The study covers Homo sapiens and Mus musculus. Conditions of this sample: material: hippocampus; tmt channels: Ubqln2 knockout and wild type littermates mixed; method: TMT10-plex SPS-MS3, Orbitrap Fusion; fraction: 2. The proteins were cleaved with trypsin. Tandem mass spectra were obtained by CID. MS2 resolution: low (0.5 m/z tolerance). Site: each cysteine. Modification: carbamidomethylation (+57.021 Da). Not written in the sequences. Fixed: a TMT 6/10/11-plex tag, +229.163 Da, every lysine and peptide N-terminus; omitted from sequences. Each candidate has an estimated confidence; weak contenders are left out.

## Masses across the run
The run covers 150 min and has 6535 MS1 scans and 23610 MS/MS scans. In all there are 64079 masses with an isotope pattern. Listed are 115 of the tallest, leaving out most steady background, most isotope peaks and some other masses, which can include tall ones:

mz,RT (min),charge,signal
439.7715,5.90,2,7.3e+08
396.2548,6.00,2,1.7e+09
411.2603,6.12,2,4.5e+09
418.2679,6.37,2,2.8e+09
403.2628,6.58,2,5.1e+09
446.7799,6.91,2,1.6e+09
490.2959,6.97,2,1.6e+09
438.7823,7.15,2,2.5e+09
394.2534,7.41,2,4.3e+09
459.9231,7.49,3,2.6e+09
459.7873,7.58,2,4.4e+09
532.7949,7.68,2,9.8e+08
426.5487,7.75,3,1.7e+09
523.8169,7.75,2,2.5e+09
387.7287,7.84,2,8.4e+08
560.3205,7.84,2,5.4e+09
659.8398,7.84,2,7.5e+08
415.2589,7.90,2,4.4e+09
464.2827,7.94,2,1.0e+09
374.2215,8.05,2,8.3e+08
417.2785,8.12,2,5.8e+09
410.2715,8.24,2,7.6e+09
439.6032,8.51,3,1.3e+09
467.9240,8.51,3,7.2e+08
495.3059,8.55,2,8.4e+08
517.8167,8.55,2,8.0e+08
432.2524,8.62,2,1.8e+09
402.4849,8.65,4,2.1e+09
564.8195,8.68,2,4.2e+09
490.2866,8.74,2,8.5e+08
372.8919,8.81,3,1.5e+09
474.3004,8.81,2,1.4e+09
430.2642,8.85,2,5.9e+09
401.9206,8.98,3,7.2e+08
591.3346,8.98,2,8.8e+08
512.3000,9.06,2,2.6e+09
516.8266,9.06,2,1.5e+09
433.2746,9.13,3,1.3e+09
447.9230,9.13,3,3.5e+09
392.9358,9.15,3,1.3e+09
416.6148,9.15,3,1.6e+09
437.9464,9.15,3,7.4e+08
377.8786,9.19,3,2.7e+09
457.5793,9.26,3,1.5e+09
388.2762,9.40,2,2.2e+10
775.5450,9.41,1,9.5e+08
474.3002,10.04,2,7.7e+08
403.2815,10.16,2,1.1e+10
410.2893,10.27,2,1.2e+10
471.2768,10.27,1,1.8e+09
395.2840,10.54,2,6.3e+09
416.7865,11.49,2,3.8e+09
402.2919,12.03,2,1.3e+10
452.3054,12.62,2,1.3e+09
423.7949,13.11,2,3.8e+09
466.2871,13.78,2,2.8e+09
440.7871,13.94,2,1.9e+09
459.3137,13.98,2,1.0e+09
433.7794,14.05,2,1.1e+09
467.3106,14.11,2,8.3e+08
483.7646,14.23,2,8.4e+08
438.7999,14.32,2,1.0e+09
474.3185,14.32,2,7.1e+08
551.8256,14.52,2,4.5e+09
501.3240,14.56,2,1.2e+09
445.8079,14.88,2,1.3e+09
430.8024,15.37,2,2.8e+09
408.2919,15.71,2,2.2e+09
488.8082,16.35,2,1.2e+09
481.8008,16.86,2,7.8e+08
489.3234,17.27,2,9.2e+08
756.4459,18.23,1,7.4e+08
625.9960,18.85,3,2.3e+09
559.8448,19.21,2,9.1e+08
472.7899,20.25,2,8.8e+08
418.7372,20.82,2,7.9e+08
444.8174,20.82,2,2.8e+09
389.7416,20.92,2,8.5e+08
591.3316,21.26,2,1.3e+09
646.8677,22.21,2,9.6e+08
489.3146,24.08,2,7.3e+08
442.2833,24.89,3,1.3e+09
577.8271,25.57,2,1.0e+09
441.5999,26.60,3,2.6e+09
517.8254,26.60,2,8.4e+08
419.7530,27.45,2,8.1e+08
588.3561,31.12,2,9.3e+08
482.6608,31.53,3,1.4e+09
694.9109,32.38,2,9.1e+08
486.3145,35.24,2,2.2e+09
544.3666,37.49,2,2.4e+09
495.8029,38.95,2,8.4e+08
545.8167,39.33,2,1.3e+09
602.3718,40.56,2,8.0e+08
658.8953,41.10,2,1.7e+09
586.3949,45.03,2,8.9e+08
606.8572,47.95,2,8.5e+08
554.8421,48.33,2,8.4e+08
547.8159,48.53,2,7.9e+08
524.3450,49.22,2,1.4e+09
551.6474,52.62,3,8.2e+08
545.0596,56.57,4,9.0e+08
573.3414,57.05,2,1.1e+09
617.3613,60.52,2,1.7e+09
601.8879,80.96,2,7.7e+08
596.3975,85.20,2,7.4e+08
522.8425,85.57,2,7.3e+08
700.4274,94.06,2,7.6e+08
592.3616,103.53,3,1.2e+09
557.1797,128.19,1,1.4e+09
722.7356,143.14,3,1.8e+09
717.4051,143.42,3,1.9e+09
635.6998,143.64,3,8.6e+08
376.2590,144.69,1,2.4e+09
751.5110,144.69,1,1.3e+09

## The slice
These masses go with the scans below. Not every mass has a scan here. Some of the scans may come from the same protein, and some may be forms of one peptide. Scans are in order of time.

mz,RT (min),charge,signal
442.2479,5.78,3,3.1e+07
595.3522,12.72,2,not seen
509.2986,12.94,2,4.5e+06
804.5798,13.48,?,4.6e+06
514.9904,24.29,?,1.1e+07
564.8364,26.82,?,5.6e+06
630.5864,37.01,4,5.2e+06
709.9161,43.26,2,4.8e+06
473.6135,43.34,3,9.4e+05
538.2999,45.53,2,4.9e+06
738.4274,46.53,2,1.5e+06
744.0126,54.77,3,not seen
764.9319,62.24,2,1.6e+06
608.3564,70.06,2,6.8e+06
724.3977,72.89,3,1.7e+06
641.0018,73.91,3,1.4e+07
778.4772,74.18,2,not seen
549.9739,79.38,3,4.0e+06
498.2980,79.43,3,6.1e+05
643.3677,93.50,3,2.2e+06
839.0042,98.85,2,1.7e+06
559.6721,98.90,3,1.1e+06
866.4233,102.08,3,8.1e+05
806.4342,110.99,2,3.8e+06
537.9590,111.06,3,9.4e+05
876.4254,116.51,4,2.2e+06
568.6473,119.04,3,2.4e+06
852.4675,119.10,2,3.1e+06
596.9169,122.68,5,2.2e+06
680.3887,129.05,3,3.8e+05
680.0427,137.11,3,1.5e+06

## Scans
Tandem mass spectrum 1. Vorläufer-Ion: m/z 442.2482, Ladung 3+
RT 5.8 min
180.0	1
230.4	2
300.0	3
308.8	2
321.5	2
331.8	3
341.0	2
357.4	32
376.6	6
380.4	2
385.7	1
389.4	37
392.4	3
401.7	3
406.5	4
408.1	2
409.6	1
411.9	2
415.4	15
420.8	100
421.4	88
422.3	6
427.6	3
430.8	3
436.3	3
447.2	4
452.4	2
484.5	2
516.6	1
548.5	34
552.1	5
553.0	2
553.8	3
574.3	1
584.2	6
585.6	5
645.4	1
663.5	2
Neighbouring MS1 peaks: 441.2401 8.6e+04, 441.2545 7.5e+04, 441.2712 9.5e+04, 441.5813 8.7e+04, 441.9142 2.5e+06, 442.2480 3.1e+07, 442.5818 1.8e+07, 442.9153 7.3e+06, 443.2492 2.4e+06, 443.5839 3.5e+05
Fragment assignments:
389.4	b4++
548.5	y3
663.5	y4
Leading candidate: RM[Oxidation]EDTAK 98%
From: Synaptosomal-associated protein 47 (Snap47, Q8R570)

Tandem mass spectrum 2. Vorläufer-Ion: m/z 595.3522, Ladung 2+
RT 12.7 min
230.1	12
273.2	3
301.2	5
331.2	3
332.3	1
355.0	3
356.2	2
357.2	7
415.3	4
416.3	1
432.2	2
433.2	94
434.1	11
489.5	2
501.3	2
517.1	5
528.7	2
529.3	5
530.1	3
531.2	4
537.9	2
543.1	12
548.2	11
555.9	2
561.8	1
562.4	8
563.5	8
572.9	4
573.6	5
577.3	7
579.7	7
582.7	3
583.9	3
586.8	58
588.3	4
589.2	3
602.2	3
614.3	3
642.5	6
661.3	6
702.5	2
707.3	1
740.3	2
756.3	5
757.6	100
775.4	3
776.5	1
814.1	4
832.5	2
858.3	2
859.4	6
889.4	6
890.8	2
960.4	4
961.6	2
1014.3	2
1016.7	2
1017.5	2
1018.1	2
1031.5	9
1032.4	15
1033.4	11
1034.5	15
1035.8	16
Fragment assignments:
757.6	b5
433.2	y2
586.8	prec-H2O++
548.2	y3
434.1	y2 iso1
661.3	y4
889.4	y6
642.5	b4
529.3	b3
301.2	b1
531.2	y3-NH3
273.2	a1
775.4	y5
331.2	y4++
740.3	b5-NH3
776.5	y5 iso1
Leading candidate: ANNIDGK 99%
From: WD repeat, SAM and U-box domain-containing protein 1 (Wdsub1, Q9D0I6)

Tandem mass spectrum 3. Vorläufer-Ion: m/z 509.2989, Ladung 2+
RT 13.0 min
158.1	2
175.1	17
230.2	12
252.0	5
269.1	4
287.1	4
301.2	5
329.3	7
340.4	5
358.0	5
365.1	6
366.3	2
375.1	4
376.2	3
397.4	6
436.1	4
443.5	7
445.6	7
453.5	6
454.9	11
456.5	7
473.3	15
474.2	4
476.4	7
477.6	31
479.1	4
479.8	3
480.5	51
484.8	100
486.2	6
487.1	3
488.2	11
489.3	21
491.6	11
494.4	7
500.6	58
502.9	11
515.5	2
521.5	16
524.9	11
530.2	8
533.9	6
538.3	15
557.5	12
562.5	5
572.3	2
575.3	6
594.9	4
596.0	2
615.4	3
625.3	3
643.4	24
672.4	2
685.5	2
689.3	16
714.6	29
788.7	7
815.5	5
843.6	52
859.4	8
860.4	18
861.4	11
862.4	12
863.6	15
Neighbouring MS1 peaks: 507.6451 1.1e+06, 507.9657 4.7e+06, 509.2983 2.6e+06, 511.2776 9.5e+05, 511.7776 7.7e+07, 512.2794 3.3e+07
Fragment assignments:
500.6	prec-H2O++
843.6	b6
714.6	b5
643.4	b4
175.1	y1
689.3	y6
488.2	y4
530.2	b3
329.3	b1
575.3	y5
301.2	a1
815.5	a6
375.1	y3
287.1	y2-NH3
625.3	b4-H2O
615.4	a4
672.4	y6-NH3
158.1	y1-NH3
Leading candidate: VNSLAER 98%
From: Actin-binding protein WASF2 (Wasf2, Q8BH43)

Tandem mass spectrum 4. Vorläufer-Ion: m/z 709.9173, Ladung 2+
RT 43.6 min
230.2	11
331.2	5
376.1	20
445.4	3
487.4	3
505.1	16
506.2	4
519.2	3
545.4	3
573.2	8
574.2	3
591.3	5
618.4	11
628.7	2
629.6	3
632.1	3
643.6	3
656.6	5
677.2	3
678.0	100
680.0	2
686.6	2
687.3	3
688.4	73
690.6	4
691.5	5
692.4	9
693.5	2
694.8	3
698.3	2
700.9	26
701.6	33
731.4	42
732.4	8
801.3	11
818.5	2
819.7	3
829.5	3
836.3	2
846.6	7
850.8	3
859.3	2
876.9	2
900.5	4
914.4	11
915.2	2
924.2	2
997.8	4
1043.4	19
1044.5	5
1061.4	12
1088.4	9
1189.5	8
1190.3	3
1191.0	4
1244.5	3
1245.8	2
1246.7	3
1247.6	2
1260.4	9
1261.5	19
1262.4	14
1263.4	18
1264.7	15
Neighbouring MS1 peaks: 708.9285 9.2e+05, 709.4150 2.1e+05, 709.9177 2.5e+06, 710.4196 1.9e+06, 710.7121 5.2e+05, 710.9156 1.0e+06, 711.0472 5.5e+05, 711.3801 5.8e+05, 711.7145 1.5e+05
Fragment assignments:
688.4	b4
731.4	y4
700.9	prec-H2O++
376.1	y1
1043.4	b7
505.1	y2
914.4	b6
801.3	b5
618.4	y3
1088.4	y7
732.4	y4 iso1
573.2	b3
331.2	b1
1044.5	b7 iso1
506.2	y2 iso1
574.2	b3 iso1
829.5	y5-NH3
915.2	b6 iso1
Leading candidate: TNQDLLEK 99%
From: Janus kinase and microtubule-interacting protein 1 (Jakmip1, Q8BVL9)

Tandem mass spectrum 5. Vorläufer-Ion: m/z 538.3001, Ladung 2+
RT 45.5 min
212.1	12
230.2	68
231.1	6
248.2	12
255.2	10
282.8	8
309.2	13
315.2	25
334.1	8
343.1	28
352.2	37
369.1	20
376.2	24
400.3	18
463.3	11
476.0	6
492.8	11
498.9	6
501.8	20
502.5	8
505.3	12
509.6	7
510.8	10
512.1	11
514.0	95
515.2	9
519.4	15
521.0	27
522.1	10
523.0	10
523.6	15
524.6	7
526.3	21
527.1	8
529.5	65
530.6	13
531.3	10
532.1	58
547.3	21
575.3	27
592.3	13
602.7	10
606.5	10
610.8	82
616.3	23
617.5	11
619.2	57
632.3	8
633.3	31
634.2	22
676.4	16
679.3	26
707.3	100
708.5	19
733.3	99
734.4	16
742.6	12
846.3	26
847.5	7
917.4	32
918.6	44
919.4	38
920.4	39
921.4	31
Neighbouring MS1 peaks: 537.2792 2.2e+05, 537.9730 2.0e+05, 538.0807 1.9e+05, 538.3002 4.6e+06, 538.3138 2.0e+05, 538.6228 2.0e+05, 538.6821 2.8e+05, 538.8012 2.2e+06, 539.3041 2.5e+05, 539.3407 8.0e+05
Fragment assignments:
707.3	b4
733.3	y6
529.5	prec-H2O++
343.1	b1
315.2	a1
547.3	b3
369.1	y3
708.5	b4 iso1
400.3	b2
734.4	y6 iso1
676.4	y5
519.4	a3
Leading candidate: IGFCPPR 90%
From: Arsenite methyltransferase (As3mt, Q91WU5)

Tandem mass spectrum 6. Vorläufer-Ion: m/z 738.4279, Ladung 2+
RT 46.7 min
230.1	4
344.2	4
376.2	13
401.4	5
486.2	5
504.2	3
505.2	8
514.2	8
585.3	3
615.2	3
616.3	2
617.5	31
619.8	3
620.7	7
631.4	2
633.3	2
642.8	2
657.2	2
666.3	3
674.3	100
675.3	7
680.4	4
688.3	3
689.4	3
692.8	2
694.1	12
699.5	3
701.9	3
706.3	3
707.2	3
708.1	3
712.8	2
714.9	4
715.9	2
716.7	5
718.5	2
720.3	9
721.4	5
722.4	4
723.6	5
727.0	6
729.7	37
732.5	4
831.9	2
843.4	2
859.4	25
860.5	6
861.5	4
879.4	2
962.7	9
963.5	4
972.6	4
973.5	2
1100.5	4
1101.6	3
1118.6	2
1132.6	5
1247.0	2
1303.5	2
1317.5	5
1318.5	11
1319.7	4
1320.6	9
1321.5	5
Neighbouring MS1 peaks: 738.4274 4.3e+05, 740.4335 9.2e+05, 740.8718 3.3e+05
Fragment assignments:
729.7	prec-H2O++
617.5	y3
859.4	b6
376.2	y1
962.7	y6
514.2	b3
860.5	b6 iso1
1132.6	y8
401.4	b2
972.6	b7
1100.5	b8
344.2	b1
732.5	y4
963.5	y6 iso1
504.2	y2
615.2	b4
1101.6	b8 iso1
843.4	y5-H2O
973.5	b7 iso1
Leading candidate: NGLTEDLQK 99%
From: Uncharacterized protein CXorf38 homolog (Q8C5K5)

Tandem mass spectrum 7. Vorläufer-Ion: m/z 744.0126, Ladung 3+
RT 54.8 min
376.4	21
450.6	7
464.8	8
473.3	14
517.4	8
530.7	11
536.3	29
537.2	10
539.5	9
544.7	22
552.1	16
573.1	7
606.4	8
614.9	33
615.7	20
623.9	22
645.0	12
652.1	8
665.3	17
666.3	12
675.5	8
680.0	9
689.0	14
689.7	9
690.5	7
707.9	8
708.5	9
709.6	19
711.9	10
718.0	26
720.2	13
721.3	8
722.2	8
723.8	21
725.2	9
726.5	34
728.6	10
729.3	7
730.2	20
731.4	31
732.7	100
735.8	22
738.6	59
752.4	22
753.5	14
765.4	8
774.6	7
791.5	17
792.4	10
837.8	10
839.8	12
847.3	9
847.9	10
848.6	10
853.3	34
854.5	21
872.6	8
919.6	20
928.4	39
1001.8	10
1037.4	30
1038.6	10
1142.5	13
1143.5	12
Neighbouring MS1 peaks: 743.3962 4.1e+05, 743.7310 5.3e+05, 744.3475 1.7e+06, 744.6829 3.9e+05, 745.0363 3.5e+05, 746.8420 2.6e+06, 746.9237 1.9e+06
Fragment assignments:
928.4	b5
853.3	y5
614.9	b8-H2O++
536.3	y2
623.9	b8++
752.4	y4
544.7	b6++
854.5	y5 iso1
791.5	b4
665.3	y3
753.5	y4 iso1
1142.5	y8
1143.5	y8 iso1
847.9	b12++
537.2	y2 iso1
792.4	b4 iso1
652.1	y9++
464.8	b5++
573.1	b7++
Leading candidate: FNWNHCGTMTSECK 99%
From: Folate receptor alpha (Folr1, P35846)

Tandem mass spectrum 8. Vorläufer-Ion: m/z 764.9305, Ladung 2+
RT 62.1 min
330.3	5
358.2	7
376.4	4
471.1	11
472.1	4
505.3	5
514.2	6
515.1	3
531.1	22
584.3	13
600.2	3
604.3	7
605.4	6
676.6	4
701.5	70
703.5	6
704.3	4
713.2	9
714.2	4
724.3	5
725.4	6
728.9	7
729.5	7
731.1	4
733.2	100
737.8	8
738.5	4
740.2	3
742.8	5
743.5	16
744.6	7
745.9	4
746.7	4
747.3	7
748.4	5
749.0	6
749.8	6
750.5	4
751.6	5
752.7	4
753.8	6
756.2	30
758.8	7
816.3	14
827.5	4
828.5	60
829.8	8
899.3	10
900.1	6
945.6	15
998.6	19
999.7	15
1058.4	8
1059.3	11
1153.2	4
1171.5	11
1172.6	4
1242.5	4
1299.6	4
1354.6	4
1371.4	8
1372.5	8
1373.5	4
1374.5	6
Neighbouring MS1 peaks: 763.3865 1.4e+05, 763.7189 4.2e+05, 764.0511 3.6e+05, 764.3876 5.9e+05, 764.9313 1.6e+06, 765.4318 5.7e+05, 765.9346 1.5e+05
Fragment assignments:
701.5	y7
828.5	b6
756.2	prec-H2O++
531.1	y5
998.6	b8
945.6	y9
999.7	b8 iso1
816.3	y8
584.3	b4
1171.5	y11
471.1	b3
899.3	b7
713.2	b5
1058.4	y10
358.2	b2
514.2	y5-NH3
714.2	b5 iso1
1354.6	b12
1172.6	y11 iso1
472.1	b3 iso1
1242.5	y12
Leading candidate: GAILEDAVPSTAR 99%
From: Signal-induced proliferation-associated 1-like protein 2 (Sipa1l2, Q80TE4)

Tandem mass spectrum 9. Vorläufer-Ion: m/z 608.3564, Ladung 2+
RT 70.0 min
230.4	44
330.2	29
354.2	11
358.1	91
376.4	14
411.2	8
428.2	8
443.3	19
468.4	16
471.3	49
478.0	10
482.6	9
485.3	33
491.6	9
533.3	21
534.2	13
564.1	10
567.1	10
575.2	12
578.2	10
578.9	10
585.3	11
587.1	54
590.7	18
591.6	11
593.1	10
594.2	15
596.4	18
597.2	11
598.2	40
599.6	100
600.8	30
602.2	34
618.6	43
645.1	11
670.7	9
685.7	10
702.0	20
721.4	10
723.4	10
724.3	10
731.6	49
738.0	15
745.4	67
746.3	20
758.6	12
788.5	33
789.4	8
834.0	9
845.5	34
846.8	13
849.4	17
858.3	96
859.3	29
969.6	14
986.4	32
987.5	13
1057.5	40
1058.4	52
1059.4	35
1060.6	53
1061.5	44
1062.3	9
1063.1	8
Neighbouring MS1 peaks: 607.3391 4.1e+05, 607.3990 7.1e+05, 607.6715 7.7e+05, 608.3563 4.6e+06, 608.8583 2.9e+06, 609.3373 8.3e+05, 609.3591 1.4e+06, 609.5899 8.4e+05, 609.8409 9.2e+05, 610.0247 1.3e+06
Fragment assignments:
599.6	prec-H2O++
858.3	y6
358.1	b2
745.4	y5
731.6	b5
471.3	b3
598.2	y4
485.3	y3
859.3	y6 iso1
330.2	a2
746.3	y5 iso1
443.3	a3
Leading candidate: AGLFIYFR 75%; none of these 25%
From: H-2 class II histocompatibility antigen, I-A beta chain (H2-Eb1, P18468) (or a close relative), if the peptide is right

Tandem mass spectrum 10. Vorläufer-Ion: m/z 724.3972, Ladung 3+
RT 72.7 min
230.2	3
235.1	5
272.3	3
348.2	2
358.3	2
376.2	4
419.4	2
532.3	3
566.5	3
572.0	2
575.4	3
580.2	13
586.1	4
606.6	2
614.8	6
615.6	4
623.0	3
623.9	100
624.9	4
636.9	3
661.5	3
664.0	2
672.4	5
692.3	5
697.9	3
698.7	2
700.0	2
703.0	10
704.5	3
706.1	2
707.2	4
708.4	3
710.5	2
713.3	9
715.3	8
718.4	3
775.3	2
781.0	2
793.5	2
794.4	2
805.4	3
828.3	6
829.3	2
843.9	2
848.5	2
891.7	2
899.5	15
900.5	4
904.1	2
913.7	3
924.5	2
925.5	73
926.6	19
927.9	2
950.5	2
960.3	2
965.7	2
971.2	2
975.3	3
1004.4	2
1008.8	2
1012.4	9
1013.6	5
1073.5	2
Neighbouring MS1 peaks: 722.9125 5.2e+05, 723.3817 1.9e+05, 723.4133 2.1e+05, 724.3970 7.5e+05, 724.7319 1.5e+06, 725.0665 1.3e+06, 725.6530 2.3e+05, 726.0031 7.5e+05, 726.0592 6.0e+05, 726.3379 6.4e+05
Fragment assignments:
623.9	y11++
925.5	b7
926.6	b7 iso1
899.5	y8
580.2	b9++
713.3	b5
1012.4	y9
715.3	y6
614.8	y11-H2O++
828.3	y7
1013.6	y9 iso1
586.1	y5
900.5	y8 iso1
575.4	y10++
636.9	b10++
950.5	b16++
829.3	y7 iso1
Leading candidate: QLGGQPDPHLALENTVPR 99%
From: Transforming, acidic coiled-coil containing protein 2 (Tacc2, E9Q8T1)

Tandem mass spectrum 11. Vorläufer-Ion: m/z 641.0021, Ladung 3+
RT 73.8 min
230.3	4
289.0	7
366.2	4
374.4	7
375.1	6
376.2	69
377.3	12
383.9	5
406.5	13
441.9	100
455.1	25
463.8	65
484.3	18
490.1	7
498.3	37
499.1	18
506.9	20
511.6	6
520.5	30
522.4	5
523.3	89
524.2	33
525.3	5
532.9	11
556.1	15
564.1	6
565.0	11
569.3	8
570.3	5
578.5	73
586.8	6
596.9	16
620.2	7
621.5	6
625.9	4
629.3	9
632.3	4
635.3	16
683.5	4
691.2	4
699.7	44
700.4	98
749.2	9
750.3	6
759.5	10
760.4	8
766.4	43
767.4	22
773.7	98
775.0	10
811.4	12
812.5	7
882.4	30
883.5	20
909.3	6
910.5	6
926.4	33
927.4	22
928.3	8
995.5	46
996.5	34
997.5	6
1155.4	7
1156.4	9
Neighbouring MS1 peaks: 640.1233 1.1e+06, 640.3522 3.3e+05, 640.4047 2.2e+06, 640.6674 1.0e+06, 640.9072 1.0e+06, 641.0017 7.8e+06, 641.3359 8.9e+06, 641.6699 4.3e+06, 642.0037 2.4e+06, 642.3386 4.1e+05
Fragment assignments:
441.9	b6++
773.7	b11++
523.3	y2
578.5	b8++
376.2	y1
463.8	y5++
995.5	b7
699.7	b10++
766.4	y4
498.3	b7++
996.5	b7 iso1
524.2	y2 iso1
926.4	y5
520.5	y6++
882.4	b6
767.4	y4 iso1
927.4	y5 iso1
883.5	b6 iso1
635.3	prec-H2O+++
556.1	y7++
406.5	b5++
377.3	y1 iso1
811.4	b5
569.3	b3
1155.4	b8
812.5	b5 iso1
909.3	y5-NH3
383.9	y4++
Leading candidate: HSDLEALCQDFK 99%
From: Bridge-like lipid transfer protein family member 3B (Bltp3b, A2RSJ4)

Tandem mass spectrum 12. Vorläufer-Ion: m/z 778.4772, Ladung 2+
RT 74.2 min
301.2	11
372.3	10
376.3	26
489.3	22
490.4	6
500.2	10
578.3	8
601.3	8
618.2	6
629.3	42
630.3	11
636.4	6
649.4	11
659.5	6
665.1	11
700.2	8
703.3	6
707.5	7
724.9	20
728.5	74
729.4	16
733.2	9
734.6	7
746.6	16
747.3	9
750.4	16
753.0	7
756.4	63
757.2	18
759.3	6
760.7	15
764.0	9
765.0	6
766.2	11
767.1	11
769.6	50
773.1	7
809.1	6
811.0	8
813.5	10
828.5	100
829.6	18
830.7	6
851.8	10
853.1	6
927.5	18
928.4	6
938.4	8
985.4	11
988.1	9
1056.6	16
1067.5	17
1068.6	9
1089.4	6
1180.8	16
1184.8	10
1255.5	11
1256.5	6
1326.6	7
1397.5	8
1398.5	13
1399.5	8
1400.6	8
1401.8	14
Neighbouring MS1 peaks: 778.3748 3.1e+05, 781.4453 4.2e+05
Fragment assignments:
828.5	y5
728.5	b5
769.6	prec-H2O++
629.3	b4
376.3	y1
489.3	y2
829.6	y5 iso1
927.5	y6
1067.5	b8
729.4	b5 iso1
1056.6	y7
630.3	b4 iso1
301.2	b1
372.3	b2
1184.8	y8
500.2	b3
1068.6	b8 iso1
601.3	a4
938.4	b7
618.2	y3
490.4	y2 iso1
928.4	y6 iso1
Leading candidate: AAQEVPIEIK 99%
From: Acyl-coenzyme A thioesterase 8 (Acot8, P58137)

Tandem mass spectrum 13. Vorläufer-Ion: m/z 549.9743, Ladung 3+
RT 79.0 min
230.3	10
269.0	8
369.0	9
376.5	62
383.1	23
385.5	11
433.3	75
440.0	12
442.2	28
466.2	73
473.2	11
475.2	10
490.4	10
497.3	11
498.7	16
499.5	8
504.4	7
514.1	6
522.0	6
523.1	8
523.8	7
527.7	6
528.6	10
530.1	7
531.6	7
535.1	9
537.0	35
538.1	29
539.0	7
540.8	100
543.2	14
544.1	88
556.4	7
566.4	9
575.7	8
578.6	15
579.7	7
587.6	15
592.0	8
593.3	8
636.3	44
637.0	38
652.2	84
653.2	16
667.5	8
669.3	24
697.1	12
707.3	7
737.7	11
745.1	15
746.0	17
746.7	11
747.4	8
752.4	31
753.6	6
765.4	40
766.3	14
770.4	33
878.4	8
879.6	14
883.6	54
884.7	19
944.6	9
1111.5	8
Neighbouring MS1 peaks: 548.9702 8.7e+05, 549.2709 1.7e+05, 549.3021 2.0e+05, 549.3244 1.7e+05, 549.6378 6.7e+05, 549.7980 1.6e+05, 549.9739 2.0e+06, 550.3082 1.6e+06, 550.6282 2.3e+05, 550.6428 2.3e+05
Fragment assignments:
544.1	prec-H2O+++
652.2	y6
466.2	y4
883.6	b5
765.4	y7
537.0	y5
770.4	b4
752.4	b4-H2O
669.3	b3
383.1	y7++
884.7	b5 iso1
653.2	y6 iso1
498.7	b6++
766.3	y7 iso1
440.0	y8++
737.7	b11++
490.4	y9++
369.0	y3
878.4	y8
1111.5	b7
592.0	b8++
753.6	b4-H2O iso1
Leading candidate: YYITIIDAPGHR 99%
From: Elongation factor 1-alpha 2 (Eef1a2, P62631)

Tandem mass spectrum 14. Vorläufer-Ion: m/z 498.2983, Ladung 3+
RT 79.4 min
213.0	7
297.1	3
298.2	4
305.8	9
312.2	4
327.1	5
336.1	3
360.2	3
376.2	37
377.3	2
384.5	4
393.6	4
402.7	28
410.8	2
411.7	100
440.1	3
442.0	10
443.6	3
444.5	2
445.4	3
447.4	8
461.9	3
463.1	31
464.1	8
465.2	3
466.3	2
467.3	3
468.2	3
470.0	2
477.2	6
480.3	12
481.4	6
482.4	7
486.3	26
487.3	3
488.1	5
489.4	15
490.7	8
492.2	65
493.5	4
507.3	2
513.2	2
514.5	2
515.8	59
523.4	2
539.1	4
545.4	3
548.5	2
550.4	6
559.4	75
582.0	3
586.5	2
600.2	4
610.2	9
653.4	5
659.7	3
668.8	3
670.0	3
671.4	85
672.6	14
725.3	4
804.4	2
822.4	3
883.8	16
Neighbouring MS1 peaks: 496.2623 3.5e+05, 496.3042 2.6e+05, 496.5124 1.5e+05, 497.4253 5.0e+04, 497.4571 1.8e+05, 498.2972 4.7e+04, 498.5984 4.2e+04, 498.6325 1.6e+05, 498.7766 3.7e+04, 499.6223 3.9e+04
Fragment assignments:
411.7	y5++
671.4	b5
559.4	b9++
492.2	prec-H2O+++
515.8	b8++
376.2	y1
463.1	y2
402.7	y5-H2O++
672.6	b5 iso1
442.0	b7++ or b2
305.8	y3++
610.2	y3
447.4	y6++
490.7	y7++
464.1	y2 iso1
725.3	y4
600.2	b4
822.4	y5
377.3	y1 iso1
513.2	b3
Leading candidate: VLASAPDFSK 99%
From: Contactin-6 (CNTN6, Q9UQ52, Homo sapiens)

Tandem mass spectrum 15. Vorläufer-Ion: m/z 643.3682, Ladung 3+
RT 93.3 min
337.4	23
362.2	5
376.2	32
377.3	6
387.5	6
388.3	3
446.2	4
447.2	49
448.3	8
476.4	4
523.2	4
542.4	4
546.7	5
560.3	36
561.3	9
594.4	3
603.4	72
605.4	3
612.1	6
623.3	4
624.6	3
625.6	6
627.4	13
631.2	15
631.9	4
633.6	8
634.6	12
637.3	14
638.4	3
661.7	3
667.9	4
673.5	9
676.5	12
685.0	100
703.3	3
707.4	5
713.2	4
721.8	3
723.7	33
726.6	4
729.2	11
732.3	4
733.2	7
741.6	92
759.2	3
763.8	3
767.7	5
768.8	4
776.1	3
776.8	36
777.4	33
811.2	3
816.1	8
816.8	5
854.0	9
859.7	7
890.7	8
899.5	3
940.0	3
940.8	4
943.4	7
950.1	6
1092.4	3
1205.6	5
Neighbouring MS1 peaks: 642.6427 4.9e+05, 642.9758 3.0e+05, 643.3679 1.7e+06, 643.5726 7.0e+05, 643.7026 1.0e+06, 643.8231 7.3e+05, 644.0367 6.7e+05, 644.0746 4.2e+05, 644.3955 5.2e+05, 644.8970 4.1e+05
Fragment assignments:
685.0	b10++
741.6	b11++
603.4	b9++
447.2	y2
560.3	y3
776.8	b12++ or y12++
723.7	y4
376.2	y1
637.3	prec-H2O+++
561.3	y3 iso1
673.5	b4-H2O
1205.6	b9
1092.4	b8
Leading candidate: FVSQETGNLYIAK 99%
From: Contactin-6 (CNTN6, Q9UQ52, Homo sapiens) (or a close relative)

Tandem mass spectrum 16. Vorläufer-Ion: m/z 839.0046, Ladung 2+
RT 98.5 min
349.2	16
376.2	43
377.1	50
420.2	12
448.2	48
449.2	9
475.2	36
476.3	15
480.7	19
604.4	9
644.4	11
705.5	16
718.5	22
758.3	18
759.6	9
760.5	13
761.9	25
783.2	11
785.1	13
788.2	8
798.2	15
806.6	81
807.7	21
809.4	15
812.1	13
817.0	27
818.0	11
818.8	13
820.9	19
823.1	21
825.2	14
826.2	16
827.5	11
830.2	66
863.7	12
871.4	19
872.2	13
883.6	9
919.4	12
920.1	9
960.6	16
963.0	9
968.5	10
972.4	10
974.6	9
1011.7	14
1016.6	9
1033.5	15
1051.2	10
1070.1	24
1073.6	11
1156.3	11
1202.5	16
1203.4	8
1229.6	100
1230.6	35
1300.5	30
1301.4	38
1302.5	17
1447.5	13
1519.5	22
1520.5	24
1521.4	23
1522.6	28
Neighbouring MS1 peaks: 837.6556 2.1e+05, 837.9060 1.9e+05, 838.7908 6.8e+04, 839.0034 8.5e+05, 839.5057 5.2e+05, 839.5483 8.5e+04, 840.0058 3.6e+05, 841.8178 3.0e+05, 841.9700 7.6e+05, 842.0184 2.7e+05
Fragment assignments:
1229.6	y9
806.6	y5
830.2	prec-H2O++
377.1	b1
448.2	b2
376.2	y1
1301.4	b10
475.2	y2
1230.6	y9 iso1
807.7	y5 iso1
871.4	b6
758.3	b5
1302.5	b10 iso1
349.2	a1
1202.5	b9
705.5	y4
476.3	y2 iso1
1033.5	y7
420.2	a2
919.4	y6
1073.6	b8
644.4	b4
972.4	b7
604.4	y3
449.2	b2 iso1
1203.4	b9 iso1
Leading candidate: FAPVNITTEVK 99%
From: Elongation factor 1-alpha 2 (Eef1a2, P62631)

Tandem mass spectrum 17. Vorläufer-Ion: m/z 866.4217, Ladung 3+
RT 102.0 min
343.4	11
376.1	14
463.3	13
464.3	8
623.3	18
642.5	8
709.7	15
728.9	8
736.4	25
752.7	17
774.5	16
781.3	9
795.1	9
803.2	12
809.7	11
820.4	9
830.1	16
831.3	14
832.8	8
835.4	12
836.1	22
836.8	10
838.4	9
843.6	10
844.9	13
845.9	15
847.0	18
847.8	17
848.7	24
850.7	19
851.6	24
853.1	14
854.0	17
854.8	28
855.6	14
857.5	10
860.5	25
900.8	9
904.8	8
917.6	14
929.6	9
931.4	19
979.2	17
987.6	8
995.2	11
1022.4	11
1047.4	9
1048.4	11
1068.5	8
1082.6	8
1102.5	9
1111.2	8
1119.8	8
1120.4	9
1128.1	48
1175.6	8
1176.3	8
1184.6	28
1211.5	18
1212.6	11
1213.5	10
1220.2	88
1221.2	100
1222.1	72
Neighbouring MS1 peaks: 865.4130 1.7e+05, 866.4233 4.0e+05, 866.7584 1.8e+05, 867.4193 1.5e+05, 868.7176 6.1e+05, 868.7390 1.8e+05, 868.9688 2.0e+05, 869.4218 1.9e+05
Fragment assignments:
1128.1	y18++
736.4	y4
851.6	b6
931.4	b15++
623.3	y3
709.7	y10++
376.1	y1
463.3	y2
1048.4	y17++ or b8-H2O
343.4	b1
1175.6	y7
Leading candidate: LCGSGFQSIVSGCQEICSK + a sodium ion in place of a proton (+21.982 Da) (site open) 90%
From: 3-ketoacyl-CoA thiolase, mitochondrial (Acaa2, Q8BWT1)

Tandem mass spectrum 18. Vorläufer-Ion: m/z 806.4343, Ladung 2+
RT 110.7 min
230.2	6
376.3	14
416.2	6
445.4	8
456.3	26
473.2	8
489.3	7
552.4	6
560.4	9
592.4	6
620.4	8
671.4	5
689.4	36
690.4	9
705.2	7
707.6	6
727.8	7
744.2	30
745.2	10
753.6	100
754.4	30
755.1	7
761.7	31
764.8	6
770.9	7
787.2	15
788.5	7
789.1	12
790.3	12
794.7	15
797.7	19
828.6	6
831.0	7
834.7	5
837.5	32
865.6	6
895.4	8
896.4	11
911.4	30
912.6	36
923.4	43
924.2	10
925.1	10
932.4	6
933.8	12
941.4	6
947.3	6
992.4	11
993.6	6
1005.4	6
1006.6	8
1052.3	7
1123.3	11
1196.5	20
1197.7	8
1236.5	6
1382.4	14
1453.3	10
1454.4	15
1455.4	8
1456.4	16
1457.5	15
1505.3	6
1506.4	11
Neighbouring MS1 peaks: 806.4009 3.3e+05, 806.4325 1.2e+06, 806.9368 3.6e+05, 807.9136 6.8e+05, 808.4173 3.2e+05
Fragment assignments:
923.4	b6
689.4	y4
1196.5	y9
797.7	prec-H2O++
376.3	y1
992.4	y7
924.2	b6 iso1
690.4	y4 iso1
560.4	y3
895.4	a6
473.2	b2
620.4	b3
489.3	y2
1052.3	b7
592.4	a3
993.6	y7 iso1
1236.5	b9
416.2	b1
671.4	y4-H2O
Leading candidate: WGFGMDEALK 99%
From: Regulator of G-protein signaling 7 (Rgs7, O54829)

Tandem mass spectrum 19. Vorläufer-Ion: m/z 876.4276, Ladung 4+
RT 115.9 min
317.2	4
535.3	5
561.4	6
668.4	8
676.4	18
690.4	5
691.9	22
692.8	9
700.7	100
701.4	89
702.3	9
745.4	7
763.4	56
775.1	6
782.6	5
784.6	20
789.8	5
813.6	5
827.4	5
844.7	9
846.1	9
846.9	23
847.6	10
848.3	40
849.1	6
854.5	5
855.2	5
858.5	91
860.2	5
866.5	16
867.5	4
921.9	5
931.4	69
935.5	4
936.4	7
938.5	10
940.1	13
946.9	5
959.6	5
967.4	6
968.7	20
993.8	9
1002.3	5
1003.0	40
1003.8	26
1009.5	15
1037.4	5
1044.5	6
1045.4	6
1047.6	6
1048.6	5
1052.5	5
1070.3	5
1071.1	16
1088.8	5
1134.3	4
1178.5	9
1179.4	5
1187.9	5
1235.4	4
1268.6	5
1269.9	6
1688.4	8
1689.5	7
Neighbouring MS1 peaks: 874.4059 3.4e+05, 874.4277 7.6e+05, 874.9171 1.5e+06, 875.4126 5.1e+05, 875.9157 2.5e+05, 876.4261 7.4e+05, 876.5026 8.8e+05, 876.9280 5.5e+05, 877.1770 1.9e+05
Fragment assignments:
700.7	y14++
931.4	b18-H2O++
1003.0	b20-H3PO4++
846.9	b16++
968.7	b19++
784.6	y15++
866.5	y8
940.1	b18++
1178.5	b10
668.4	y6
967.4	y9
1179.4	b10 iso1
1268.6	b25++
813.6	y17-H3PO4++
959.6	b19-H2O++
935.5	b7
867.5	y8 iso1
317.2	b1
Leading candidate: SPGAFDMSGVGGSLAESVGS[Phospho]PPPAATPTPTPPTR 55%; SPGAFDMSGVGGSLAESVGSPPPAAT[Phospho]PTPTPPTR 15%; SPGAFDMSGVGGSLAESVGSPPPAATPT[Phospho]PTPPTR 10%; none of these 20%
Positional isomers that this scan does not fully resolve.
From: Epsin-1 (Epn1, Q80VP1), if the peptide is right

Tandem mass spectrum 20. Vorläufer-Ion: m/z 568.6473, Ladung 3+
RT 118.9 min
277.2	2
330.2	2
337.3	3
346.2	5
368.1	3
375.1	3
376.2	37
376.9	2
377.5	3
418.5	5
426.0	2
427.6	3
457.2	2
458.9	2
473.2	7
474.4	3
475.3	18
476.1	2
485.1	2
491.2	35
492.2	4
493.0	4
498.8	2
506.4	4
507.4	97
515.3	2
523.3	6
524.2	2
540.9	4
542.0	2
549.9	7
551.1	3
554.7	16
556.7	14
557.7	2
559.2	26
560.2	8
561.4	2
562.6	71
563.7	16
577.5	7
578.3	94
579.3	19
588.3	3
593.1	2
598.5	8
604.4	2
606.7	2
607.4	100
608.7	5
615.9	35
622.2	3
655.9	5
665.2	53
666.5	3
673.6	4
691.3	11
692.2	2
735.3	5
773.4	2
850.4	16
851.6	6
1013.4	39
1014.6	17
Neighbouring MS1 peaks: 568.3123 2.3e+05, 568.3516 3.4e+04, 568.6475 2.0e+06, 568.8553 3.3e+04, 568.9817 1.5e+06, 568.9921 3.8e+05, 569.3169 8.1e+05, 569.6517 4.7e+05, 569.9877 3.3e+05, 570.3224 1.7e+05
Fragment assignments:
607.4	b9++
507.4	b7++
578.3	y3
562.6	prec-H2O+++
665.2	b10++
1013.4	b7
376.2	y1
491.2	y2
579.3	y3 iso1
475.3	b3
1014.6	b7 iso1
554.7	b8-H2O++
850.4	b6
691.3	y4
598.5	b9-H2O++
473.2	y2-H2O
735.3	b5
346.2	y4++
492.2	y2 iso1
474.4	y2-H2O iso1
622.2	b4
476.1	b3 iso1
692.2	y4 iso1
Leading candidate: GTSFLDYLSDK 99%
From: Bridge-like lipid transfer protein family member 3B (Bltp3b, A2RSJ4)

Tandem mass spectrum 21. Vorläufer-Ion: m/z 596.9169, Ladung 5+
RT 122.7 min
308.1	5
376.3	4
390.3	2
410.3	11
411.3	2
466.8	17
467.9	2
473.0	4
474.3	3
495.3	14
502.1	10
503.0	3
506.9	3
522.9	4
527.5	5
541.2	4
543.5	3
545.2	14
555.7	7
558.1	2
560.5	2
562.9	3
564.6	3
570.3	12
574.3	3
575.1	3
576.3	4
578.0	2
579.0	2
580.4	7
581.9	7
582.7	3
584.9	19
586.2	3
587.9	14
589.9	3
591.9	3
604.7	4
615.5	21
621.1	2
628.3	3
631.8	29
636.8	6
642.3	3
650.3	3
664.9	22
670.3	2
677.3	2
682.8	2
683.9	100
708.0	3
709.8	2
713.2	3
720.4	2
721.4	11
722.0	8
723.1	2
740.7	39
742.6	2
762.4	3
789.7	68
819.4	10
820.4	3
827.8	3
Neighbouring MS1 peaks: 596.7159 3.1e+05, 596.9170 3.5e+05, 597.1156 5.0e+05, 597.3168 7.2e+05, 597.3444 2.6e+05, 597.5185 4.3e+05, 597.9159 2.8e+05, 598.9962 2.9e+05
Fragment assignments:
683.9	y17+++
740.7	y19+++
631.8	y15+++
664.9	y9++ or y16+++
615.5	b4
584.9	y8++
466.8	b7++
495.3	b8++
570.3	y13+++
410.3	b6++
502.1	b3
819.4	b6
722.0	y11++
376.3	y1
503.0	b3 iso1
820.4	b6 iso1
762.4	b5
Leading candidate: SNAIFGLGVLAEHGGCPAQDHFPK 99%
From: Importin-4 (Ipo4, Q8VI75)

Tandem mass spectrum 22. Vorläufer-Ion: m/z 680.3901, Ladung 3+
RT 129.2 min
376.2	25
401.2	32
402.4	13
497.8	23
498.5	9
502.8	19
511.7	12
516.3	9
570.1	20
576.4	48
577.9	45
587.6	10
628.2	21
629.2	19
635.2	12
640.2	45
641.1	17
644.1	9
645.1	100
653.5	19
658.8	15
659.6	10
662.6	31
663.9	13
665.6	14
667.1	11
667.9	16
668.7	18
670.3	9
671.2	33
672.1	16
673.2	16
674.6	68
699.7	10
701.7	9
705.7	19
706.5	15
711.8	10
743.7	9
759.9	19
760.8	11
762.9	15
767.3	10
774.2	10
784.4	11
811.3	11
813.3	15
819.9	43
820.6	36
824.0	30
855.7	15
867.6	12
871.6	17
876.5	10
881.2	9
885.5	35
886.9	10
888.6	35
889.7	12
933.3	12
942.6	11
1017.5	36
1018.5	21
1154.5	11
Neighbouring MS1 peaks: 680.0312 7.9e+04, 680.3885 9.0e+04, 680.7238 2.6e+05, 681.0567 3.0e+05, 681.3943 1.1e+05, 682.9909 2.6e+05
Fragment assignments:
674.6	prec-H2O+++
576.4	b9++
577.9	y9++
640.2	b10++
819.9	b13++
1017.5	y8
885.5	b7
888.6	y7
671.2	b5
401.2	y3
628.2	y10++
1018.5	y8 iso1
672.1	b5 iso1
889.7	y7 iso1
867.6	b7-H2O or b14-H2O++
933.3	b15++
511.7	b8++
1154.5	y9
784.4	b6
876.5	b14++
516.3	y4
Leading candidate: VAVATLTHEQMIDLLR 99%
From: Signal-induced proliferation-associated 1-like protein 2 (Sipa1l2, Q80TE4)

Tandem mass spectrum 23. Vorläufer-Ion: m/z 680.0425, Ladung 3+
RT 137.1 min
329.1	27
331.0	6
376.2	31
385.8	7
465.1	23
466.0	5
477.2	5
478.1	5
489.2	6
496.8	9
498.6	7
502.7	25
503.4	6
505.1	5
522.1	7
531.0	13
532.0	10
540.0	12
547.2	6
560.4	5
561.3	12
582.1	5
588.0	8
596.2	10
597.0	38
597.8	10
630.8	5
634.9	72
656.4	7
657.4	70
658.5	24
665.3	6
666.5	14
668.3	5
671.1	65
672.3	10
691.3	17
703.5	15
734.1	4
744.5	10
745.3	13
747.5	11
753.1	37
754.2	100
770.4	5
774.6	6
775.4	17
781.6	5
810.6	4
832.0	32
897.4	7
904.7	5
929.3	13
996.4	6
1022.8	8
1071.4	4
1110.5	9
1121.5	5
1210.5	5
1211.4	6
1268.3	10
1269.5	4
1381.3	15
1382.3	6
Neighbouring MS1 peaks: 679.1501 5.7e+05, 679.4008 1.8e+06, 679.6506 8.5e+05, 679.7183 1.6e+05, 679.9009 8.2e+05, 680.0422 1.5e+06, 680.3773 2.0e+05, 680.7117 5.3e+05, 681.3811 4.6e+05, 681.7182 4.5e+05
Fragment assignments:
634.9	b9++
657.4	y4
832.0	b13++
376.2	y1
329.1	y4++
502.7	b7-H2O++
658.5	y4 iso1
691.3	b10++
775.4	b12++
561.3	b8++
1268.3	b9
385.8	y5++
547.2	b3
489.2	y2
560.4	y3
1121.5	b8
770.4	y5
1269.5	b9 iso1
Leading candidate: FGLEGCEVM[Oxidation]IPALK 99%
From: 2-oxoglutarate dehydrogenase-like, mitochondrial (OGDHL, Q9ULD0, Homo sapiens)

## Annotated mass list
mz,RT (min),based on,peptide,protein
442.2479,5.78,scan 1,RM[Oxidation]EDTAK,Snap47
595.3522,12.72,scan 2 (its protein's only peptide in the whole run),ANNIDGK,Wdsub1 (rests on one peptide)
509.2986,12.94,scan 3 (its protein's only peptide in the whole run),VNSLAER,Wasf2 (rests on one peptide)
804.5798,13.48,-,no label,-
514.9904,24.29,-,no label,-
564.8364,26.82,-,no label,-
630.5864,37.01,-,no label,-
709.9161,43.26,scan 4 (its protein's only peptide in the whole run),TNQDLLEK,Jakmip1 (rests on one peptide)
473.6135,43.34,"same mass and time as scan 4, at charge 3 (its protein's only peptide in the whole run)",TNQDLLEK,Jakmip1 (rests on one peptide)
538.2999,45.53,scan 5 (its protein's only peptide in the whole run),IGFCPPR,As3mt (rests on one peptide)
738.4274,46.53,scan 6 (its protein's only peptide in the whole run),NGLTEDLQK,Uncharacterized protein CXorf38 homolog (Q8C5K5) (rests on one peptide)
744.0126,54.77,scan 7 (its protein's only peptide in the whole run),FNWNHCGTMTSECK,Folr1 (rests on one peptide)
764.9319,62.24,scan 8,GAILEDAVPSTAR,Sipa1l2
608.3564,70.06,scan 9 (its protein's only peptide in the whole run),AGLFIYFR (uncertain),"H2-Eb1 (or a close relative), if the peptide is right (rests on one peptide)"
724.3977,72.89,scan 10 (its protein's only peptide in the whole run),QLGGQPDPHLALENTVPR,Tacc2 (rests on one peptide)
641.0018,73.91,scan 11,HSDLEALCQDFK,Bltp3b
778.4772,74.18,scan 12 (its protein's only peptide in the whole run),AAQEVPIEIK,Acot8 (rests on one peptide)
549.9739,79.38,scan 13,YYITIIDAPGHR,Eef1a2
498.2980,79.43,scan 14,VLASAPDFSK,CNTN6
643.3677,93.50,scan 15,FVSQETGNLYIAK,CNTN6 (or a close relative)
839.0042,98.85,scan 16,FAPVNITTEVK,Eef1a2
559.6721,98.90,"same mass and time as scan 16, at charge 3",FAPVNITTEVK,Eef1a2
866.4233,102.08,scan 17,LCGSGFQSIVSGCQEICSK + a sodium ion in place of a proton (+21.982 Da) (site open),Acaa2
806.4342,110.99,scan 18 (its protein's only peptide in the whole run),WGFGMDEALK,Rgs7 (rests on one peptide)
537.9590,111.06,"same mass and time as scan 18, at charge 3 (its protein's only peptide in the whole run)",WGFGMDEALK,Rgs7 (rests on one peptide)
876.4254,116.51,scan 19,SPGAFDMSGVGGSLAESVGS[Phospho]PPPAATPTPTPPTR (uncertain),"Epn1, if the peptide is right"
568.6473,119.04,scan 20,GTSFLDYLSDK,Bltp3b
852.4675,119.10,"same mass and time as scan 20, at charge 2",GTSFLDYLSDK,Bltp3b
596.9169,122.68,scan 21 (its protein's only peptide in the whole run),SNAIFGLGVLAEHGGCPAQDHFPK,Ipo4 (rests on one peptide)
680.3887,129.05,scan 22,VAVATLTHEQMIDLLR,Sipa1l2
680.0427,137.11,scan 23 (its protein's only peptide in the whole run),FGLEGCEVM[Oxidation]IPALK,OGDHL (rests on one peptide)

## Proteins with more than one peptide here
- Scans 8 and 22: 2 peptides of Signal-induced proliferation-associated 1-like protein 2 (Sipa1l2, Q80TE4). These scans cover residues 546-558 and 998-1013 of its 1722 residues.
- Scans 11 and 20: 2 peptides of Bridge-like lipid transfer protein family member 3B (Bltp3b, A2RSJ4). These scans cover residues 620-631 and 959-969 of its 1457 residues.
- Scans 13 and 16: 2 peptides of Elongation factor 1-alpha 2 (Eef1a2, P62631). These scans cover residues 85-96 and 280-290 of its 463 residues.
- Scans 14 and 15: 2 peptides of Contactin-6 (CNTN6, Q9UQ52, Homo sapiens). These scans cover residues 173-185 and 403-412 of its 1028 residues. 1 of the peptides could also come from a close relative.